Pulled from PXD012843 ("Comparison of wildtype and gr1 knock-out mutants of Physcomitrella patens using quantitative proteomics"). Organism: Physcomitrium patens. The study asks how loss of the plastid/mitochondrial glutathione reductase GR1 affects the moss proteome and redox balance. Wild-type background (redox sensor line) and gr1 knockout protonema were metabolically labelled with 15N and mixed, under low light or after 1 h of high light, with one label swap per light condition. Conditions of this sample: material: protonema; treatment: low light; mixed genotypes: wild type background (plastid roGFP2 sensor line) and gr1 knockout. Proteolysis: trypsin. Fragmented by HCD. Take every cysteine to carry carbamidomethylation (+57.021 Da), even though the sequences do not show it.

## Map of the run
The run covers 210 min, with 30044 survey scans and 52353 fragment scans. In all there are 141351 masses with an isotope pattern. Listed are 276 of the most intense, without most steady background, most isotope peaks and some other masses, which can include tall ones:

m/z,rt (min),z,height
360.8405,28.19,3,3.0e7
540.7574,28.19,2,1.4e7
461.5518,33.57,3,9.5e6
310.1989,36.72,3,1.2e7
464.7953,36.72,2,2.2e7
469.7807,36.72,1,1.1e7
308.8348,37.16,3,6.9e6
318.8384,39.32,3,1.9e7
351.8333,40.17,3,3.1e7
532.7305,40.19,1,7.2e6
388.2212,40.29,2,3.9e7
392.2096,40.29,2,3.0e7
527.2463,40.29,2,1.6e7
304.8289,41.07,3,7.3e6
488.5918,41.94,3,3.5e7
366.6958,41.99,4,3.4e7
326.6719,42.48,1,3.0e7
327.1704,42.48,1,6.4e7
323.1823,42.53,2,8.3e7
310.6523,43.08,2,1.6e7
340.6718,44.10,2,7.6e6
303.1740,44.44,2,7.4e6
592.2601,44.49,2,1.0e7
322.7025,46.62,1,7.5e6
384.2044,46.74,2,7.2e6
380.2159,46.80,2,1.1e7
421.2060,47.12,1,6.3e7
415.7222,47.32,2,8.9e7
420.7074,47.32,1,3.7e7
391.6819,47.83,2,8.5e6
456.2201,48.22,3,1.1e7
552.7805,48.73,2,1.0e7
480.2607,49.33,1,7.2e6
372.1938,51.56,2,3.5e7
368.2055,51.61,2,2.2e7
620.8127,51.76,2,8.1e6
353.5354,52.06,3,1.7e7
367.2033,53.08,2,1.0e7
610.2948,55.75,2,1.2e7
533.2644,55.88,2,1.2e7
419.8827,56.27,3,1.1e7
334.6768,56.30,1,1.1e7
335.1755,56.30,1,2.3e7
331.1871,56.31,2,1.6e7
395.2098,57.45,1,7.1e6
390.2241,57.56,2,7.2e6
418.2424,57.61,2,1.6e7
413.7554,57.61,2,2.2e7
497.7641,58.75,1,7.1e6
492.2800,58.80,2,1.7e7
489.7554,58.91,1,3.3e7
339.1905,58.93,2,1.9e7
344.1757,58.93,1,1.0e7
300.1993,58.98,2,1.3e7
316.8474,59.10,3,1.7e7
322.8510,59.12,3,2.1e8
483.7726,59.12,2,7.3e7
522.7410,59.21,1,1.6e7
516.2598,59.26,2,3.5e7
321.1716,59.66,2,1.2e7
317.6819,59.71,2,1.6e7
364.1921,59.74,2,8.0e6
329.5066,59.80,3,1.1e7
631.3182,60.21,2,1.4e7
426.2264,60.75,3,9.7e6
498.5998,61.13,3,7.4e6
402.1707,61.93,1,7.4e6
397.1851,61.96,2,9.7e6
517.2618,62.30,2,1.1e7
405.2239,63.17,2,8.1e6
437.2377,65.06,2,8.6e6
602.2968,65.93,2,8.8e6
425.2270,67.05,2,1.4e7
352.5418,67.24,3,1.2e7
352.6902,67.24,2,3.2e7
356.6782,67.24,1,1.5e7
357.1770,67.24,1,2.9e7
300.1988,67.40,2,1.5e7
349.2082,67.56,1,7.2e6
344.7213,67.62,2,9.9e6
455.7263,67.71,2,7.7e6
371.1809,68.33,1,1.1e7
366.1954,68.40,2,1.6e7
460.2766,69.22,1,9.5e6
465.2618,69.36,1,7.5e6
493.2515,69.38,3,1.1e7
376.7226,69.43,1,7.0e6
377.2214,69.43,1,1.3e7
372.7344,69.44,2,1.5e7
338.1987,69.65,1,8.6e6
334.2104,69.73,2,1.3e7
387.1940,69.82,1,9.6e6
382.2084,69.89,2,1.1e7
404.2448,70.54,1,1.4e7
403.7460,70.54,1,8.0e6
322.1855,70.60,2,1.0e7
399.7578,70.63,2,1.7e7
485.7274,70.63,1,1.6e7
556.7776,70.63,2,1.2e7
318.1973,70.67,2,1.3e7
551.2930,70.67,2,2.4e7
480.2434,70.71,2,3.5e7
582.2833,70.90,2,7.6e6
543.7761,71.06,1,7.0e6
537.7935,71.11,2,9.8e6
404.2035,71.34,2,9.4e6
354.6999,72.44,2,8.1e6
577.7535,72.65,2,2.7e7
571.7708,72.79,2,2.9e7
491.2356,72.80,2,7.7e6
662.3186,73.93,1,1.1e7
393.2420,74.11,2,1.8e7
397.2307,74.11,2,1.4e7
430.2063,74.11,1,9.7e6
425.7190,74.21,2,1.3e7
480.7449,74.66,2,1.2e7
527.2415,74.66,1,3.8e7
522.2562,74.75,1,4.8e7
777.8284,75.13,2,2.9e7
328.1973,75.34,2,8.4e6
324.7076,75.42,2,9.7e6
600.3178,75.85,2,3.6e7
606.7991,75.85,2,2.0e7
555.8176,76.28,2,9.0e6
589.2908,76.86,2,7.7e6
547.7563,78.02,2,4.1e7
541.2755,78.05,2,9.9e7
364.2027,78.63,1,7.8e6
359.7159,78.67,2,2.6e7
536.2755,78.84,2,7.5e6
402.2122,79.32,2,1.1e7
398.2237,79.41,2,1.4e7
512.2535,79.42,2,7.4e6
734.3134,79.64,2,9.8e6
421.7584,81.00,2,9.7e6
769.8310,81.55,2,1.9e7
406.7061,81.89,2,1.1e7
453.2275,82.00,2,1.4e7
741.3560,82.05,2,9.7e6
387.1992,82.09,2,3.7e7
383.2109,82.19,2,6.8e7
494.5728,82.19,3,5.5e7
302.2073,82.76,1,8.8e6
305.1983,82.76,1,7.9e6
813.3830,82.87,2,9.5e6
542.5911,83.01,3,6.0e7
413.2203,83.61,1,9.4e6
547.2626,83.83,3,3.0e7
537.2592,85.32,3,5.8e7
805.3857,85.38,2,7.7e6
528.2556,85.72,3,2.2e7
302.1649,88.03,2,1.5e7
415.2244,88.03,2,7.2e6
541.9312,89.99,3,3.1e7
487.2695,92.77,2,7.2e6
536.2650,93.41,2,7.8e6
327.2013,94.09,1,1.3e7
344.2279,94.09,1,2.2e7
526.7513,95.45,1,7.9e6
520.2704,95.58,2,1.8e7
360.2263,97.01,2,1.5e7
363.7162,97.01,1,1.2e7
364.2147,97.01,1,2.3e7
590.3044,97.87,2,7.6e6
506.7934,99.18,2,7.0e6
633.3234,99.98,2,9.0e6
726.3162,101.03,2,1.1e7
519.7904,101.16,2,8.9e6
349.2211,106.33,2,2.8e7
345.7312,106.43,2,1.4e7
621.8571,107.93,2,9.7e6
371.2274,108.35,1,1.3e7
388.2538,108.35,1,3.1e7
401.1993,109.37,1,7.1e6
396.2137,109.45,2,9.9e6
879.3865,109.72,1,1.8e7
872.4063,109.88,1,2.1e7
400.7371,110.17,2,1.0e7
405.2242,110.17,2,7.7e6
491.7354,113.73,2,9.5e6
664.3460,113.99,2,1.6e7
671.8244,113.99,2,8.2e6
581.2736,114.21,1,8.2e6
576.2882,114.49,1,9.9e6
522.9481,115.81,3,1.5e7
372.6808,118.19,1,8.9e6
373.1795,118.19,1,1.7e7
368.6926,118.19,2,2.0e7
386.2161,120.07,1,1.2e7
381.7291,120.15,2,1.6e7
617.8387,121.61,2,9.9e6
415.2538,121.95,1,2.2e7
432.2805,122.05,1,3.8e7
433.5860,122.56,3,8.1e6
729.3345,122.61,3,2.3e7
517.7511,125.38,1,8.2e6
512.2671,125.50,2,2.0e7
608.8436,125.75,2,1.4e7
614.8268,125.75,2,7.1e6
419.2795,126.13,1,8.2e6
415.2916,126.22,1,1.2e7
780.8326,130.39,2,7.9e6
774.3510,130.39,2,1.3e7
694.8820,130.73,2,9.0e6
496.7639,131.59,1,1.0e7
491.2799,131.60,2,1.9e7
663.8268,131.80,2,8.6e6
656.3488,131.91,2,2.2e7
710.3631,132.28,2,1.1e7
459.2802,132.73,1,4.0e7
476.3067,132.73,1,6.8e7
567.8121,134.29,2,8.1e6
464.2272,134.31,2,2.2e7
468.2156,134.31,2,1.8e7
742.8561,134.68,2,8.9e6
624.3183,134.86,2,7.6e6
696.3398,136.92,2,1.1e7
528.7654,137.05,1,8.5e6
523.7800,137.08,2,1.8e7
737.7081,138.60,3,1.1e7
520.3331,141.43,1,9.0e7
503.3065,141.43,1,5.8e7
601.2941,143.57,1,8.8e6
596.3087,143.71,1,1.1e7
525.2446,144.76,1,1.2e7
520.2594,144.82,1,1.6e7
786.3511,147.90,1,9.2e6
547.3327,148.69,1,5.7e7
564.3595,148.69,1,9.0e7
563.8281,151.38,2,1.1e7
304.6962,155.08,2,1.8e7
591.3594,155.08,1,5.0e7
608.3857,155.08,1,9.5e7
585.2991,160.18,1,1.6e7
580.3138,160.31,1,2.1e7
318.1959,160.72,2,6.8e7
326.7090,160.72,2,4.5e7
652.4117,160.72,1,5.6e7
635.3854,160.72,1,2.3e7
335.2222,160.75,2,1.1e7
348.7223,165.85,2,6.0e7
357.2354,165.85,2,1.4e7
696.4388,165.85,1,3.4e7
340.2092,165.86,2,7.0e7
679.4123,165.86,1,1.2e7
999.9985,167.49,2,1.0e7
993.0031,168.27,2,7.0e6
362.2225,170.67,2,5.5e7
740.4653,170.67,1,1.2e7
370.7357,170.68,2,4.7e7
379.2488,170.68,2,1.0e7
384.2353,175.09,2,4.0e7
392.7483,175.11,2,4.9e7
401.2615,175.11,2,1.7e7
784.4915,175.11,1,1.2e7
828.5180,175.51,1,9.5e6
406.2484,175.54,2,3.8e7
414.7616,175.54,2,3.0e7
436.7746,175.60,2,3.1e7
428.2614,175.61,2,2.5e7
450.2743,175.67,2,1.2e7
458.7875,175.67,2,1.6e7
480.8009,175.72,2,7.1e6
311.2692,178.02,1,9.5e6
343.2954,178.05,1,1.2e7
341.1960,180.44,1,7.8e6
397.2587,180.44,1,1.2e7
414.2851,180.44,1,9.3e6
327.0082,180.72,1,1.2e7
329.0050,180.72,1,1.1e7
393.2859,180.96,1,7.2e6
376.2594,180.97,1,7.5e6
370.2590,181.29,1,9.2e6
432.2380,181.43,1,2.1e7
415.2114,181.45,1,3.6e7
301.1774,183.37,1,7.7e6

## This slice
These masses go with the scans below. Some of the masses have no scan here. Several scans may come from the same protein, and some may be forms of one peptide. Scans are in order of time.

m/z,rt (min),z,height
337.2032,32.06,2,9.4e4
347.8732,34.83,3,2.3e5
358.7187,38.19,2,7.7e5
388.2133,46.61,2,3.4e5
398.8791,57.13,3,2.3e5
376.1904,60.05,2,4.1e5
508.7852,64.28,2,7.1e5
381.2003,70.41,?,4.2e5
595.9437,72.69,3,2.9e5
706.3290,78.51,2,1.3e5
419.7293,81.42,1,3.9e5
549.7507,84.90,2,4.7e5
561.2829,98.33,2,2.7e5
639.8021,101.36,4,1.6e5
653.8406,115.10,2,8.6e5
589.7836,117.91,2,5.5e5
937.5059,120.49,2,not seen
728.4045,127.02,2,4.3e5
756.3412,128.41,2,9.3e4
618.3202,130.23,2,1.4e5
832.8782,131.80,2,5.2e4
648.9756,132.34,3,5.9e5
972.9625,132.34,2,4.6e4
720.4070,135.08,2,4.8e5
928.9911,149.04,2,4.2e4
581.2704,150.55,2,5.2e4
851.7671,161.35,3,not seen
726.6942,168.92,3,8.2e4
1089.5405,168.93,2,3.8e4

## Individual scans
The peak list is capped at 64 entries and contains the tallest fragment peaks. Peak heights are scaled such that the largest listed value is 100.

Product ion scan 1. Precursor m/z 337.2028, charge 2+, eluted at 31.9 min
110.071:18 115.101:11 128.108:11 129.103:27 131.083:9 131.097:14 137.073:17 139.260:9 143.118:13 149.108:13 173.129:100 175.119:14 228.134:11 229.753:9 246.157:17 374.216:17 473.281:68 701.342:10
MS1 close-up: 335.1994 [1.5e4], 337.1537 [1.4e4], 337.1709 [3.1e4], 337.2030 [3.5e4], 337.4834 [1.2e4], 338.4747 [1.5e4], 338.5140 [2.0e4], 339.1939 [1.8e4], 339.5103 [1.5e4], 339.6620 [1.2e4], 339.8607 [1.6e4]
What each peak is:
173.129	a2
473.281	y5
374.216	y4
246.157	y2
175.119	y1
228.134	internal VAG
Interpretation: SLVAGAR (prob. 85%)
Source protein: a variant or close relative of Proteasome subunit alpha type (LOC112276305, A9SPF1)

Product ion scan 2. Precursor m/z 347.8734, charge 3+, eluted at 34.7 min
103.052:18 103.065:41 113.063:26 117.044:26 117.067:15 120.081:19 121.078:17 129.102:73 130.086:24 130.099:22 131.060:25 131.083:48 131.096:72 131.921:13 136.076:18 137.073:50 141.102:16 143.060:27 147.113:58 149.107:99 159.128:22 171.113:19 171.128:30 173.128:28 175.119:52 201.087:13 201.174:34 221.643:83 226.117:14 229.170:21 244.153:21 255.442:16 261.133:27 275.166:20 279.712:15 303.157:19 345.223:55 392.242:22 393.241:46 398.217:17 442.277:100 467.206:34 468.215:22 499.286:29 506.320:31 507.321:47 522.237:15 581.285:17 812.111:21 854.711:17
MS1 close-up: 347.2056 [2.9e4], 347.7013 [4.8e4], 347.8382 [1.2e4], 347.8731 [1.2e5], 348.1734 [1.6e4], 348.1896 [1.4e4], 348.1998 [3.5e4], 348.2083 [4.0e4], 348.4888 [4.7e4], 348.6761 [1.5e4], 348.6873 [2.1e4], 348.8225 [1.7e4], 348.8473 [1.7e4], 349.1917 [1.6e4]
What each peak is:
442.277	y4
221.643	y4++
345.223	y3
175.119	y1
499.286	b5
141.102	b3-H2O++
Interpretation: KAVAETPAVR (prob. 90%)
Source protein: 60S ribosomal protein L6 (LOC112279213, A9RUW5)

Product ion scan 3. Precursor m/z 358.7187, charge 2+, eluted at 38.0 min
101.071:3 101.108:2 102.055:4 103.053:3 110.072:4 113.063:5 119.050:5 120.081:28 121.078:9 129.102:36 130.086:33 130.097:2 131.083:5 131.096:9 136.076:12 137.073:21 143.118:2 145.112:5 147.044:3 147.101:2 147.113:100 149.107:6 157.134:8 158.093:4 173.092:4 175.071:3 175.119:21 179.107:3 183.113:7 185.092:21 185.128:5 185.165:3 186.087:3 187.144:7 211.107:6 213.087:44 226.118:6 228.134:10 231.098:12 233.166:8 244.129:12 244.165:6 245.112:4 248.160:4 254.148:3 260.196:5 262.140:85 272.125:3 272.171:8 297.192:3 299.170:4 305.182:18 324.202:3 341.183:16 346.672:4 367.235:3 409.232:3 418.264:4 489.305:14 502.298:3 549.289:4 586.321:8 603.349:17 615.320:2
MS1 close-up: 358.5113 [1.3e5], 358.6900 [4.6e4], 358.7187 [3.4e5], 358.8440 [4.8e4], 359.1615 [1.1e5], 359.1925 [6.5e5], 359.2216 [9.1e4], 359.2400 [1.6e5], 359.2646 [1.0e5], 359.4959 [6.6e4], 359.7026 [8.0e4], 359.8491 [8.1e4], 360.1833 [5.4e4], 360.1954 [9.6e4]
What each peak is:
147.113	y1
129.102	y1-H2O
130.086	y1-NH3
305.182	y3
603.349	y6
489.305	y5
228.134	b2
586.321	y6-NH3
211.107	b2-NH3
248.160	y2
299.170	b3
418.264	y4
101.108	K immonium
Interpretation: LNAIGTK (prob. 99%)
Source protein: Uncharacterized protein (LOC112277892, A9T3H9)

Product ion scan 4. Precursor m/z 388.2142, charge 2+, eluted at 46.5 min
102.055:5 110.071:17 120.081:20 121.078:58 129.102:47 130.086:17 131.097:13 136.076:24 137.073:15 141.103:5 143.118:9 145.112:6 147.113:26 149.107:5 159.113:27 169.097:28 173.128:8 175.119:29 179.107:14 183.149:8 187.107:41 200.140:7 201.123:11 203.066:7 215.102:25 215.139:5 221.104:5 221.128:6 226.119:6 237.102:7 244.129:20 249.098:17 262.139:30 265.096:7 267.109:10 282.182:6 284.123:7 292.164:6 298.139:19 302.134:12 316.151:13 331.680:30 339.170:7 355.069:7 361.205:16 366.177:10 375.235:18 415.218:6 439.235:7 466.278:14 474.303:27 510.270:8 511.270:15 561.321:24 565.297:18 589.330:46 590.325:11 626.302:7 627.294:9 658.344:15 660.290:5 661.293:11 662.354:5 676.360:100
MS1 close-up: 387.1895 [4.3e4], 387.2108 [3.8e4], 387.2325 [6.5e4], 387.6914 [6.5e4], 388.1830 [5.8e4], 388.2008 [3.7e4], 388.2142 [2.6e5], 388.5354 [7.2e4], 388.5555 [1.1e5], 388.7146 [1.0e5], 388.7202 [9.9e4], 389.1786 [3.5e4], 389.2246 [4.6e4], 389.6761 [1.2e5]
What each peak is:
129.102	y1-H2O
187.107	a2
262.139	y2
147.113	y1
215.102	b2
561.321	y5
244.129	y2-H2O
298.139	internal DSL-H2O
130.086	y1-NH3
361.205	y3
658.344	y6-H2O
316.151	internal DSL
302.134	b3
284.123	b3-H2O
415.218	b4
Interpretation: VDSLVDK (prob. 99%)
Source protein: Uncharacterized protein (LOC112277892, A9T3H9)

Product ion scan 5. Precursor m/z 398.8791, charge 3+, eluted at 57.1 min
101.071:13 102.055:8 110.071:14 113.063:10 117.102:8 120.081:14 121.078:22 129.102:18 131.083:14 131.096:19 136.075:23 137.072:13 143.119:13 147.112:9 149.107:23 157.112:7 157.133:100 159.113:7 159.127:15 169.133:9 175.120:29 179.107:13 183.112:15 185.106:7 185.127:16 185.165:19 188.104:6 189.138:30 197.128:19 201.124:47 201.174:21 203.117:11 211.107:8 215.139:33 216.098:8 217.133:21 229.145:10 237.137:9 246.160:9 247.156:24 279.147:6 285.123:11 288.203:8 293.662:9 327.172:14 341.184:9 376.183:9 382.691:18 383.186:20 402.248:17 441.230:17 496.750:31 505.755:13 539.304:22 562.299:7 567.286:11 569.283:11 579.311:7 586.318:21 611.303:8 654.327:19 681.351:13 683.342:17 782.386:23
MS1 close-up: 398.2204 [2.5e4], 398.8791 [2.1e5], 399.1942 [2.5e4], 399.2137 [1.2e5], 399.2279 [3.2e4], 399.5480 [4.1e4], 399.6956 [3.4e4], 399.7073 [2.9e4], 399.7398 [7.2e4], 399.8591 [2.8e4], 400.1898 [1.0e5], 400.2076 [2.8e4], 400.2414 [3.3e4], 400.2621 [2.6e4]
What each peak is:
157.133	a2
496.750	y8-H2O++
175.120	y1
782.386	y6
539.304	y4
383.186	y6-NH3++
654.327	y5
382.691	y6-H2O++
441.230	y7++
402.248	y3
185.127	b2
110.071	H immonium
101.071	Q immonium
505.755	y8++
288.203	y2
102.055	E immonium
562.299	y9++
Interpretation: ALEVQDHNLR (prob. 99%)
Source protein: ATP synthase subunit beta (LOC112283663, A0A2K1KEA8)

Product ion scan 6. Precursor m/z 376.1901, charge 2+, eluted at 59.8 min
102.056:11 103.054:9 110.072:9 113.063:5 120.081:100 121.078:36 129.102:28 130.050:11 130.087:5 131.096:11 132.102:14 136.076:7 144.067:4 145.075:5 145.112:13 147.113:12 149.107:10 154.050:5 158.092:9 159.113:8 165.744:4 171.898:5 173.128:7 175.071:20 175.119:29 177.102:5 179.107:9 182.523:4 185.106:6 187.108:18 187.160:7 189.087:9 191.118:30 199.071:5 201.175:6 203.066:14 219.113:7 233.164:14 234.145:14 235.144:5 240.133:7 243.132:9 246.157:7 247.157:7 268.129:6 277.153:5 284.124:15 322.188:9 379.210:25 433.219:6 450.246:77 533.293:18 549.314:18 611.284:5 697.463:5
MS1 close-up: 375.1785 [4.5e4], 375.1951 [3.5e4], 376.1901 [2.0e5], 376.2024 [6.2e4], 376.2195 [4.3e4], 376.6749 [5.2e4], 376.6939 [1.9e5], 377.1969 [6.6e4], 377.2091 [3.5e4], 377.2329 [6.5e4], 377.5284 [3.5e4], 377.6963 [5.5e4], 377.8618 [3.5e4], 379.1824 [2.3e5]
What each peak is:
120.081	F immonium
450.246	y4
175.119	y1
379.210	y3
175.071	a2
187.108	internal SV
549.314	y5
284.124	b3-H2O
203.066	b2
322.188	y2
158.092	y1-NH3
159.113	internal SV-CO
433.219	y4-NH3
Interpretation: DSVAGFR (prob. 99%)
Source protein: ATP synthase subunit beta (LOC112283663, A0A2K1KEA8)

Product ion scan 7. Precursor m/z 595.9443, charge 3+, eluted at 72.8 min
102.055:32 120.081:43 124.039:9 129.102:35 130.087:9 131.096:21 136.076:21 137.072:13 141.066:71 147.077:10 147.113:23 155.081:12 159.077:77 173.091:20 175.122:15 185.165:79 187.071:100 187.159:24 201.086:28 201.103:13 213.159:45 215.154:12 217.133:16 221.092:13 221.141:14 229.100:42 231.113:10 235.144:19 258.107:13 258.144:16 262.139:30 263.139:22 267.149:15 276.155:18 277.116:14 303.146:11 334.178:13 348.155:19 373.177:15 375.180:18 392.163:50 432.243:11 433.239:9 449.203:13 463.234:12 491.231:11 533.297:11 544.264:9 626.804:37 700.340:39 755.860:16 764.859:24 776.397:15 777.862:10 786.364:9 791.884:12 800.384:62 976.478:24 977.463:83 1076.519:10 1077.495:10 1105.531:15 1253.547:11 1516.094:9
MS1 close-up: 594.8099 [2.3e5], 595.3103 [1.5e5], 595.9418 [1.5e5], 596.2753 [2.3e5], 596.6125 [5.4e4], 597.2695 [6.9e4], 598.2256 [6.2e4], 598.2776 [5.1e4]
What each peak is:
187.071	b2
159.077	a2
800.384	y13++
120.081	F immonium
700.340	y11++
626.804	y10++
129.102	y1-H2O
102.055	E immonium
976.478	y8
764.859	y12++
147.113	y1
348.155	internal AEF
276.155	y2
258.144	y2-H2O
755.860	y12-H2O++
1105.531	y9
267.149	y4++
258.107	b3
533.297	y4
1253.547	b11
544.264	y9-H2O++
130.087	y1-NH3
Interpretation: GEAEFFEAEKDKEEK (prob. 99%)
Source protein: a variant or close relative of 60S ribosomal protein L6 (LOC112279213, A9RUW5)

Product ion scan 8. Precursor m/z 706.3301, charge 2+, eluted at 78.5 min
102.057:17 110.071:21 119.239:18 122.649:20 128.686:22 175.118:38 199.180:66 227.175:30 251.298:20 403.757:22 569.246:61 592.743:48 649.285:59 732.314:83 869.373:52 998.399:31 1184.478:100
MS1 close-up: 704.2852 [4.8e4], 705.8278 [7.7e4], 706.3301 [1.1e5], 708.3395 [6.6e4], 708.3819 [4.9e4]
What each peak is:
1184.478	y9
732.314	y5
199.180	a2
569.246	y4
649.285	y10++
869.373	y6
592.743	y9++
175.118	y1
227.175	b2
110.071	H immonium
Interpretation: ILGEEHYYCAR selected as M+1 (prob. 99%)
Source protein: ATP synthase subunit beta (LOC112283663, A0A2K1KEA8)

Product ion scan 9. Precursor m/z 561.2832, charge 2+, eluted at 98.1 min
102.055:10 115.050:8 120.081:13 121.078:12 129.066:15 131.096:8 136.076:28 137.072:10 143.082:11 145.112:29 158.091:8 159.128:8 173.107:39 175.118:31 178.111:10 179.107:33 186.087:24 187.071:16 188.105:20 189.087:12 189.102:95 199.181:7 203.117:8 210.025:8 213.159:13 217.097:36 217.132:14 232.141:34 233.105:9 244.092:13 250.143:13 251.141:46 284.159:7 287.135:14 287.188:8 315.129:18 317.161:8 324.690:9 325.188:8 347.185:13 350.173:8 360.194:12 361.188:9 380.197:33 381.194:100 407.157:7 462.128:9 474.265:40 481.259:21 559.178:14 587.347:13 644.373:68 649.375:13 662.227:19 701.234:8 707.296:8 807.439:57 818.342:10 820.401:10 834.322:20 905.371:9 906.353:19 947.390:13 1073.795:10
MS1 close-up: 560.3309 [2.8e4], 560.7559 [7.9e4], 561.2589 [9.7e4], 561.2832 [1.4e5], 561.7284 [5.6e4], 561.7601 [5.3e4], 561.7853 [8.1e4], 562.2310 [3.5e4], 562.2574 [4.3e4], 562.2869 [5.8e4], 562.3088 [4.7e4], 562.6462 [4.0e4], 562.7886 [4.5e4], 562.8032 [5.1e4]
What each peak is:
644.373	y6
807.439	y7
474.265	y4
232.141	y2
175.118	y1
136.076	Y immonium
186.087	b3
315.129	b4
129.066	b2
287.135	a4
587.347	y5
244.092	internal GGE
102.055	E immonium
361.188	y3
158.091	a3
407.157	internal GGEY
Interpretation: AGGEYGILEGR (prob. 99%)
Source protein: Uncharacterized protein (LOC112282215, A0A2K1KI95)

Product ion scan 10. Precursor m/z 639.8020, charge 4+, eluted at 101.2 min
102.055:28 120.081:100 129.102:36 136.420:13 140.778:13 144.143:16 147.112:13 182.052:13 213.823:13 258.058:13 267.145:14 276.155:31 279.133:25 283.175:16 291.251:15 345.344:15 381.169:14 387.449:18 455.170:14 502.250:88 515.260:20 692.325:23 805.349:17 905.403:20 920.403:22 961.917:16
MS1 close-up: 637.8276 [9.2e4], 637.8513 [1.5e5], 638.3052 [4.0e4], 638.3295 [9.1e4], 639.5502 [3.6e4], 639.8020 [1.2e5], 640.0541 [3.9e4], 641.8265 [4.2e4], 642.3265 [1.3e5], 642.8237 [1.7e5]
What each peak is:
120.081	F immonium
502.250	y4
129.102	y1-H2O
276.155	y2
102.055	E immonium
692.325	b6
920.403	b16++
961.917	b17-H2O++
147.112	y1
Interpretation: KGETEFFEAEKENEGNTLPEEK selected as M+1 (prob. 60%)
Source protein: 60S ribosomal protein L6 (LOC112279213, A9RUW5), if the peptide is right

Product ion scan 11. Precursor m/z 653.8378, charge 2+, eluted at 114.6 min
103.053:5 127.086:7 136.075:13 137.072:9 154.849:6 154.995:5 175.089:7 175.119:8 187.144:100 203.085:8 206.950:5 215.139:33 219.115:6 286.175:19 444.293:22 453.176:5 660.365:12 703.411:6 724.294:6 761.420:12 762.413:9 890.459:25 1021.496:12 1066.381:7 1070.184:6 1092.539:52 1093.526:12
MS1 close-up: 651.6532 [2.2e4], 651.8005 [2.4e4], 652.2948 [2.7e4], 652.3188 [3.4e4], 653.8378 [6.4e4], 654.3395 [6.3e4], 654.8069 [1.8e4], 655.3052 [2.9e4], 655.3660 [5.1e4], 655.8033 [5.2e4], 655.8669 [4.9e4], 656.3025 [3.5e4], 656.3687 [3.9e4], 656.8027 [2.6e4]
What each peak is:
187.144	a2
1092.539	y10
215.139	b2
890.459	y8
444.293	y4
286.175	b3
761.420	y7
660.365	y6
1021.496	y9
175.119	y1
203.085	internal AM
175.089	internal AM-CO
Interpretation: TIAMETTDGLVR (prob. 99%)
Source protein: ATP synthase subunit beta (LOC112283663, A0A2K1KEA8)

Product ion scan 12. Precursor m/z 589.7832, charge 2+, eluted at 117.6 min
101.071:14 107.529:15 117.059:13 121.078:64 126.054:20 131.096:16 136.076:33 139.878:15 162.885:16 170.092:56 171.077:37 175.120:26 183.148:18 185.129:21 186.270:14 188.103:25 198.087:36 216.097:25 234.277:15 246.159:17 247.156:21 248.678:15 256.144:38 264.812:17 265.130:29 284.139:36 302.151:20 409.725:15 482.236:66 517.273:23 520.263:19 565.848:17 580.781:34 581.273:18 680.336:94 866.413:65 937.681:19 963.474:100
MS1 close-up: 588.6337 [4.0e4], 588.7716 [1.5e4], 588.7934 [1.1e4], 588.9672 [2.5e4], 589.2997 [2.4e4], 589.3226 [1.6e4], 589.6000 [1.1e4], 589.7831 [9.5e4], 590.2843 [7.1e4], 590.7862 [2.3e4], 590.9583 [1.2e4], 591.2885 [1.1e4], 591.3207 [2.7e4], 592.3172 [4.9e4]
What each peak is:
963.474	y7
680.336	y5
482.236	y7++
866.413	y6
256.144	internal PW-CO
198.087	b2-H2O
284.139	internal PW
580.781	precursor-H2O++
136.076	Y immonium
175.120	y1
216.097	b2
188.103	a2
517.273	y4
581.273	precursor-NH3++
101.071	a1
Interpretation: QSPWYDNLR (prob. 99%)
Source protein: Uncharacterized protein (LOC112277892, A9T3H9)

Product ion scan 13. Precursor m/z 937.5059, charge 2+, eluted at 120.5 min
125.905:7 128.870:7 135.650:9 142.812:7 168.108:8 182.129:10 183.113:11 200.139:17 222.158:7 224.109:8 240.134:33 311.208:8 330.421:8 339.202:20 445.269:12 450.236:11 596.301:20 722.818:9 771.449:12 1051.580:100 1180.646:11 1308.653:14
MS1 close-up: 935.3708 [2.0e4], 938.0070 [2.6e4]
What each peak is:
1051.580	y10
240.134	internal PAA
339.202	internal VPAA
200.139	a2
1308.653	y13
445.269	y4
450.236	b5-NH3
Interpretation: QVPAAVEGAPPSPVEGQIK (prob. 60%)
Source protein: Uncharacterized protein (LOC112282215, A0A2K1KI95), if the peptide is right

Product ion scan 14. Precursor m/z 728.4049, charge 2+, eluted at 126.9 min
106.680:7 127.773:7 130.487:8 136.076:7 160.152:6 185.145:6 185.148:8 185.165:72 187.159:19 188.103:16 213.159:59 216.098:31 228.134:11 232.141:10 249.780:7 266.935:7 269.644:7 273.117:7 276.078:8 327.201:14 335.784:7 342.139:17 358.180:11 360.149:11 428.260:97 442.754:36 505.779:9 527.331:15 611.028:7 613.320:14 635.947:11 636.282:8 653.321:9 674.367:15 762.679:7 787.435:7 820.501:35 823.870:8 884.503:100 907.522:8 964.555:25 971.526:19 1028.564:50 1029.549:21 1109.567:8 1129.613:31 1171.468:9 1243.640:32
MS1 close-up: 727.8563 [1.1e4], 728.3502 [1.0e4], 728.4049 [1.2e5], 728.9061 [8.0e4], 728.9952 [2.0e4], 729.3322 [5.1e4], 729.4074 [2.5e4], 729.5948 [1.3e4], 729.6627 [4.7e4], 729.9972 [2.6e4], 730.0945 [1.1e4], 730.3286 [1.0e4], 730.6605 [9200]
What each peak is:
884.503	y8
428.260	y4
185.165	a2
213.159	b2
1028.564	b10
442.754	y8++
820.501	y8-CH4SO
1243.640	y12
216.098	internal NT
1129.613	y11
964.555	y10-CH4SO
971.526	y9
188.103	internal NT-CO
674.367	y6
527.331	y5
327.201	b3
613.320	y12-H2O++
360.149	internal NTGS
228.134	internal LN
358.180	internal PIM(+15.99)
232.141	y2
505.779	y10-H2O++
787.435	y7
273.117	internal NTG
Interpretation: VLNTGSPIM(+15.99)VPVGR (prob. 99%)
Source protein: ATP synthase subunit beta (LOC112283663, A0A2K1KEA8)

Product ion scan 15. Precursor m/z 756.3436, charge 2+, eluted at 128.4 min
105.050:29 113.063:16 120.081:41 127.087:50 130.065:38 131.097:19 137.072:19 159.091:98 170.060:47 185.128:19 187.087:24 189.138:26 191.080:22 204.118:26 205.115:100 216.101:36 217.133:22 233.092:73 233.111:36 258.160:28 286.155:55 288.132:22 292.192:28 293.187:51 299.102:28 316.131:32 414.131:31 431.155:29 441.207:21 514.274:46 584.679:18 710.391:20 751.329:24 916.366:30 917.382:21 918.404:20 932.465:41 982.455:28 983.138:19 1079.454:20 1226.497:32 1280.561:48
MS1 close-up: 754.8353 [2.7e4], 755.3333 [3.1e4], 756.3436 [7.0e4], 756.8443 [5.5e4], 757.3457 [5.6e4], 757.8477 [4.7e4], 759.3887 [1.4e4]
What each peak is:
159.091	W immonium
316.131	b2
431.155	b3
982.455	y9
288.132	a2
441.207	y4
Interpretation: WEDVGNQLEHEGV (prob. 90%)
Source protein: Uncharacterized protein (LOC112277892, A9T3H9)

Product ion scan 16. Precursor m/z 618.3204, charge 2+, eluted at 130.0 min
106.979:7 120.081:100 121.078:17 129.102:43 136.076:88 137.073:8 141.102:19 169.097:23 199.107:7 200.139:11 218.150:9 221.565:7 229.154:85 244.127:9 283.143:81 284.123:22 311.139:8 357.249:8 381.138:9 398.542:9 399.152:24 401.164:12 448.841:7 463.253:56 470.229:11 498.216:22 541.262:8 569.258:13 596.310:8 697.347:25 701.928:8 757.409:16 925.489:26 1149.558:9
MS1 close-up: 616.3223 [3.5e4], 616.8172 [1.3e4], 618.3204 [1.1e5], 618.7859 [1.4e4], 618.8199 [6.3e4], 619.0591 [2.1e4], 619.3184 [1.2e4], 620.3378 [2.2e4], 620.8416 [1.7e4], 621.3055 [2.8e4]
What each peak is:
120.081	F immonium
136.076	Y immonium
229.154	y2
283.143	a2
463.253	y9++
925.489	y9
399.152	internal PADD
169.097	internal PA
284.123	internal PAD
498.216	internal PADDV
141.102	internal PA-CO
757.409	y7
569.258	internal PADDVA
401.164	internal ADDV
200.139	internal AK
311.139	b2
357.249	y3
Interpretation: FYPADDVAKPL (prob. 70%)
Source protein: 60S ribosomal protein L6 (LOC112279213, A9RUW5), if the peptide is right

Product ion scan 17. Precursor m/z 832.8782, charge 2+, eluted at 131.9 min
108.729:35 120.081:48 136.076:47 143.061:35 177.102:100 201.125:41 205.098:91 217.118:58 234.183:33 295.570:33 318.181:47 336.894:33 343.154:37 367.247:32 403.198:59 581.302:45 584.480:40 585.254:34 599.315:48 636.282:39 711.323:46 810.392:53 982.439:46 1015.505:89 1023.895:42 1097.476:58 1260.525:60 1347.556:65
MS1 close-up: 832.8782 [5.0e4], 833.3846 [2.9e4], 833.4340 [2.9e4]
What each peak is:
177.102	a2
205.098	b2
1347.556	y12
1260.525	y11
217.118	y2-NH3
1097.476	y10
810.392	y7
120.081	F immonium
136.076	Y immonium
318.181	b3
982.439	y9
711.323	y6
Interpretation: GFLSYDGDVNAEYSK (prob. 99%)
Source protein: Rieske domain-containing protein (LOC112279655, A0A2K1KV52)

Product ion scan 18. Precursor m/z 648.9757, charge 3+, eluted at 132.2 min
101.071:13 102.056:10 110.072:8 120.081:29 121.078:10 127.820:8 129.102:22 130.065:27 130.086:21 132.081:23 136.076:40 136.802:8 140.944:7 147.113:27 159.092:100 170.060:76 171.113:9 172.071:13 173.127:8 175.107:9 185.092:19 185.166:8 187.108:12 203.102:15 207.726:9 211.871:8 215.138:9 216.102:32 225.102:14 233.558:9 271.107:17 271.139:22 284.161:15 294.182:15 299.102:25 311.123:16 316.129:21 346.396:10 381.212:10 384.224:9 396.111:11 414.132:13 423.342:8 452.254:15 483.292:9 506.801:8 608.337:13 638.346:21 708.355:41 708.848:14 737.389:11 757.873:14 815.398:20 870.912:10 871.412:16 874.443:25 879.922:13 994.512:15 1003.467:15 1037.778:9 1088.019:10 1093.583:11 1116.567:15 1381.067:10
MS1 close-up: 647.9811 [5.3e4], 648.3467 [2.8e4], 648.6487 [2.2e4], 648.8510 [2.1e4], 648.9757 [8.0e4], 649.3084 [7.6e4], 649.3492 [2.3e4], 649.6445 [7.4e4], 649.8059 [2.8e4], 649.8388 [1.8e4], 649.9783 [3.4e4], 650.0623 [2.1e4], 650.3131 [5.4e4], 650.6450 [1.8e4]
What each peak is:
159.092	W immonium
708.355	y13++
120.081	F immonium
147.113	y1
874.443	y8
129.102	y1-H2O
271.139	internal VGN
316.129	b2
130.086	y1-NH3
815.398	y15++
871.412	y16-NH3++
294.182	y2
452.254	y4
1003.467	y9
1116.567	y10
757.873	y14++
101.071	Q immonium
879.922	y16++
608.337	y6
737.389	y7
102.056	E immonium
381.212	y3
870.912	y16-H2O++
110.072	H immonium
Interpretation: WEDVGNQLEHEGVASFK (prob. 99%)
Source protein: Uncharacterized protein (LOC112277892, A9T3H9)

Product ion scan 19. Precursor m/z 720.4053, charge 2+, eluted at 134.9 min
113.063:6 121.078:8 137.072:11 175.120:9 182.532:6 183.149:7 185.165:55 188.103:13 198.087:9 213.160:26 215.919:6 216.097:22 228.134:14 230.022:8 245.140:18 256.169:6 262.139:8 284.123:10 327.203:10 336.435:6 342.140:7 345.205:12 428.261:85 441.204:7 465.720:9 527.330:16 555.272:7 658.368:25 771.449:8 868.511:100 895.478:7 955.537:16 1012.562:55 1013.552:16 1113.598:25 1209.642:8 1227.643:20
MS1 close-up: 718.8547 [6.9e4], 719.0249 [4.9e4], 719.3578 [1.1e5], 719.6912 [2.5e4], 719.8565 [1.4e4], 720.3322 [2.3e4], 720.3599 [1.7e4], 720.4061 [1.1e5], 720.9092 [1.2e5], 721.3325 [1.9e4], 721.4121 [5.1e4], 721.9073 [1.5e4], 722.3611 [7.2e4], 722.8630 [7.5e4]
Compared with scan 14, this peptide measures about 16.00 Da lighter. Recurring here: that scan's b2, b3, y4 and y5. Moved by the same mass: scan 14's b10 to 1012.562, y6 to 658.368, y7 to 771.449, y8 to 868.511, y9 to 955.537.
What each peak is:
868.511	y8
428.261	y4
185.165	a2
1012.562	b10
213.160	b2
1113.598	y11
658.368	y6
216.097	internal NT
1227.643	y12
955.537	y9
527.330	y5
228.134	internal LN
188.103	internal NT-CO
327.203	b3
198.087	internal NT-H2O
175.120	y1
771.449	y7
1209.642	y12-H2O
895.478	b9-H2O
555.272	b6-NH3
Interpretation: VLNTGSPIMVPVGR (prob. 99%)
Source protein: ATP synthase subunit beta (LOC112283663, A0A2K1KEA8)

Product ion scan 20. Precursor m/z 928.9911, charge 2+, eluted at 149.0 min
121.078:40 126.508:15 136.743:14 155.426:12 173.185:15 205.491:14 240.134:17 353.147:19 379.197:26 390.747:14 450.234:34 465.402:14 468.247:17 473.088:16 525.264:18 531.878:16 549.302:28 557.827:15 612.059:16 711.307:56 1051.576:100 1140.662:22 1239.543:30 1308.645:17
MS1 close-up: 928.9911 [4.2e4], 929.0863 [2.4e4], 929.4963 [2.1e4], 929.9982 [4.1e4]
What each peak is:
1051.576	y10
450.234	b5
549.302	b6
379.197	b4
525.264	internal PAAVEG
240.134	internal PAA
468.247	internal PAAVE
Interpretation: (-17.03)-QVPAAVEGAPPSPVEGQIK (prob. 60%)
Source protein: Uncharacterized protein (LOC112282215, A0A2K1KI95), if the peptide is right

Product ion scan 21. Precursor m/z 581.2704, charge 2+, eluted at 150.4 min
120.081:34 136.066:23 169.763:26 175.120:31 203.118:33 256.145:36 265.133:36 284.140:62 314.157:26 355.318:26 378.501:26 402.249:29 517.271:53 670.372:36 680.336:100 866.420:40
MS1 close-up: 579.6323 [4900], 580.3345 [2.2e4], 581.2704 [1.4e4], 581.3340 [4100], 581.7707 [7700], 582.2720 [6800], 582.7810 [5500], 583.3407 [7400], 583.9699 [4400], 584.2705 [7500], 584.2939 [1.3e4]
Relative to scan 12, the neutral mass is about 17.03 Da lighter. The peaks in common include that scan's y1, y4, y5 and y6.
What each peak is:
680.336	y5
284.140	internal PW
517.271	y4
866.420	y6
256.145	internal PW-CO
175.120	y1
402.249	y3
Interpretation: (-17.03)-QSPWYDNLR (prob. 99%)
Source protein: Uncharacterized protein (LOC112277892, A9T3H9)

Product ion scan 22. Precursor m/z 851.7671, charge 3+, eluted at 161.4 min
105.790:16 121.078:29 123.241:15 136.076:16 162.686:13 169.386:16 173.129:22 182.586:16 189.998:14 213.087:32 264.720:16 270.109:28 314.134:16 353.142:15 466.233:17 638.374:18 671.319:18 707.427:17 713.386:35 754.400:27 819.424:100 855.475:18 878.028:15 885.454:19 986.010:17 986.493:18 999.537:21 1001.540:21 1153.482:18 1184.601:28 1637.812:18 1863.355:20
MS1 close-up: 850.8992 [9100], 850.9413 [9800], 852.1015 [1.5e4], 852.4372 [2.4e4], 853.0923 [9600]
What each peak is:
819.424	y16++
713.386	y14++
270.109	internal GPD
1184.601	y11
999.537	y9
638.374	y6
1637.812	y16
986.010	y19++
466.233	b5-H2O
314.134	internal PDT
Interpretation: IGPDTVTTMPDGALNAFVDHGVVAR (prob. 90%)
Source protein: Uncharacterized protein (LOC112277892, A9T3H9)

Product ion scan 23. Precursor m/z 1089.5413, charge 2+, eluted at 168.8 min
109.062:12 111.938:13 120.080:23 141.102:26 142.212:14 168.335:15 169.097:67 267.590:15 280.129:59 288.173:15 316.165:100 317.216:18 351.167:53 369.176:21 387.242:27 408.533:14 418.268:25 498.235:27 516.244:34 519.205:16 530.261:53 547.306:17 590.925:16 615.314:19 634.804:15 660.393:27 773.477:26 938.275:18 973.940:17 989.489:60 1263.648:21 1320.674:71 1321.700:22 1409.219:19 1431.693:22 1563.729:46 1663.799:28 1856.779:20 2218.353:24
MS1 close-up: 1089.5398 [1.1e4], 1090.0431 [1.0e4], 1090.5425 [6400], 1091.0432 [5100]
What each peak is:
316.165	internal PAF
1320.674	y12
169.097	internal AP
989.489	y18++
280.129	b3-H2O
530.261	internal PAFVD
351.167	b4-H2O
1563.729	y14
516.244	b5
660.393	y6
498.235	b5-H2O
141.102	internal AP-CO
773.477	y7
418.268	y4
120.080	F immonium
1431.693	y13-NH3
369.176	b4
1263.648	y11
615.314	b6
317.216	y3
547.306	y5
Interpretation: EAPAFVDQGTEMEILETGIK (prob. 99%)
Source protein: ATP synthase subunit beta (LOC112283663, A0A2K1KEA8)

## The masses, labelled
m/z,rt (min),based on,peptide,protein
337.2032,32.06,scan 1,SLVAGAR,a variant or close relative of Proteasome subunit alpha type (A9SPF1)
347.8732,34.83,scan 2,KAVAETPAVR,60S ribosomal protein L6 (A9RUW5)
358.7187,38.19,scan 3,LNAIGTK,Uncharacterized protein (A9T3H9)
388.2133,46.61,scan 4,VDSLVDK,Uncharacterized protein (A9T3H9)
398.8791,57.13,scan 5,ALEVQDHNLR,ATP synthase subunit beta (A0A2K1KEA8)
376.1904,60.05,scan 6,DSVAGFR,ATP synthase subunit beta (A0A2K1KEA8)
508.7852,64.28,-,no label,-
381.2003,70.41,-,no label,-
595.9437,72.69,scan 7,GEAEFFEAEKDKEEK,a variant or close relative of 60S ribosomal protein L6 (A9RUW5)
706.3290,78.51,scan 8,ILGEEHYYCAR selected as M+1,ATP synthase subunit beta (A0A2K1KEA8)
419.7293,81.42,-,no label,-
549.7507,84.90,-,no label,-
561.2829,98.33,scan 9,AGGEYGILEGR,Uncharacterized protein (A0A2K1KI95)
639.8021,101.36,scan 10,KGETEFFEAEKENEGNTLPEEK selected as M+1 (uncertain),"60S ribosomal protein L6 (A9RUW5), if the peptide is right"
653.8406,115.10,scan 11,TIAMETTDGLVR,ATP synthase subunit beta (A0A2K1KEA8)
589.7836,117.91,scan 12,QSPWYDNLR,Uncharacterized protein (A9T3H9)
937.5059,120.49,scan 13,QVPAAVEGAPPSPVEGQIK (uncertain),"Uncharacterized protein (A0A2K1KI95), if the peptide is right"
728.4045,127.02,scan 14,VLNTGSPIM(+15.99)VPVGR,ATP synthase subunit beta (A0A2K1KEA8)
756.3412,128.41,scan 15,WEDVGNQLEHEGV,Uncharacterized protein (A9T3H9)
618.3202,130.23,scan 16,FYPADDVAKPL (uncertain),"60S ribosomal protein L6 (A9RUW5), if the peptide is right"
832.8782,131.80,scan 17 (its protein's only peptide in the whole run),GFLSYDGDVNAEYSK,Rieske domain-containing protein (A0A2K1KV52) (rests on one peptide)
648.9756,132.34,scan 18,WEDVGNQLEHEGVASFK,Uncharacterized protein (A9T3H9)
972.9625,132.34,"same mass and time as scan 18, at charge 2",WEDVGNQLEHEGVASFK,Uncharacterized protein (A9T3H9)
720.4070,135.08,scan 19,VLNTGSPIMVPVGR,ATP synthase subunit beta (A0A2K1KEA8)
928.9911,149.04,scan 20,(-17.03)-QVPAAVEGAPPSPVEGQIK (uncertain),"Uncharacterized protein (A0A2K1KI95), if the peptide is right"
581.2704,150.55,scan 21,(-17.03)-QSPWYDNLR,Uncharacterized protein (A9T3H9)
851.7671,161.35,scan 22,IGPDTVTTMPDGALNAFVDHGVVAR,Uncharacterized protein (A9T3H9)
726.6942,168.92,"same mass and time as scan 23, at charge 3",EAPAFVDQGTEMEILETGIK,ATP synthase subunit beta (A0A2K1KEA8)
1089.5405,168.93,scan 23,EAPAFVDQGTEMEILETGIK,ATP synthase subunit beta (A0A2K1KEA8)

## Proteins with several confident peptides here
- Scans 2 and 7: 2 peptides of 60S ribosomal protein L6 (LOC112279213, A9RUW5) or of its close relatives. Scans 10 and 16 may belong here too.
- Scans 3, 4, 12, 15, 18, 21 and 22: 6 peptides of Uncharacterized protein (LOC112277892, A9T3H9). These scans cover residues 88-96, 275-281, 283-289, 354-378 and 401-417 of its 438 residues.
- Scans 5, 6, 8, 11, 14, 19 and 23: 6 peptides of ATP synthase subunit beta (LOC112283663, A0A2K1KEA8). These scans cover residues 108-117, 133-144, 148-161, 192-211, 437-447 and 511-517 of its 553 residues.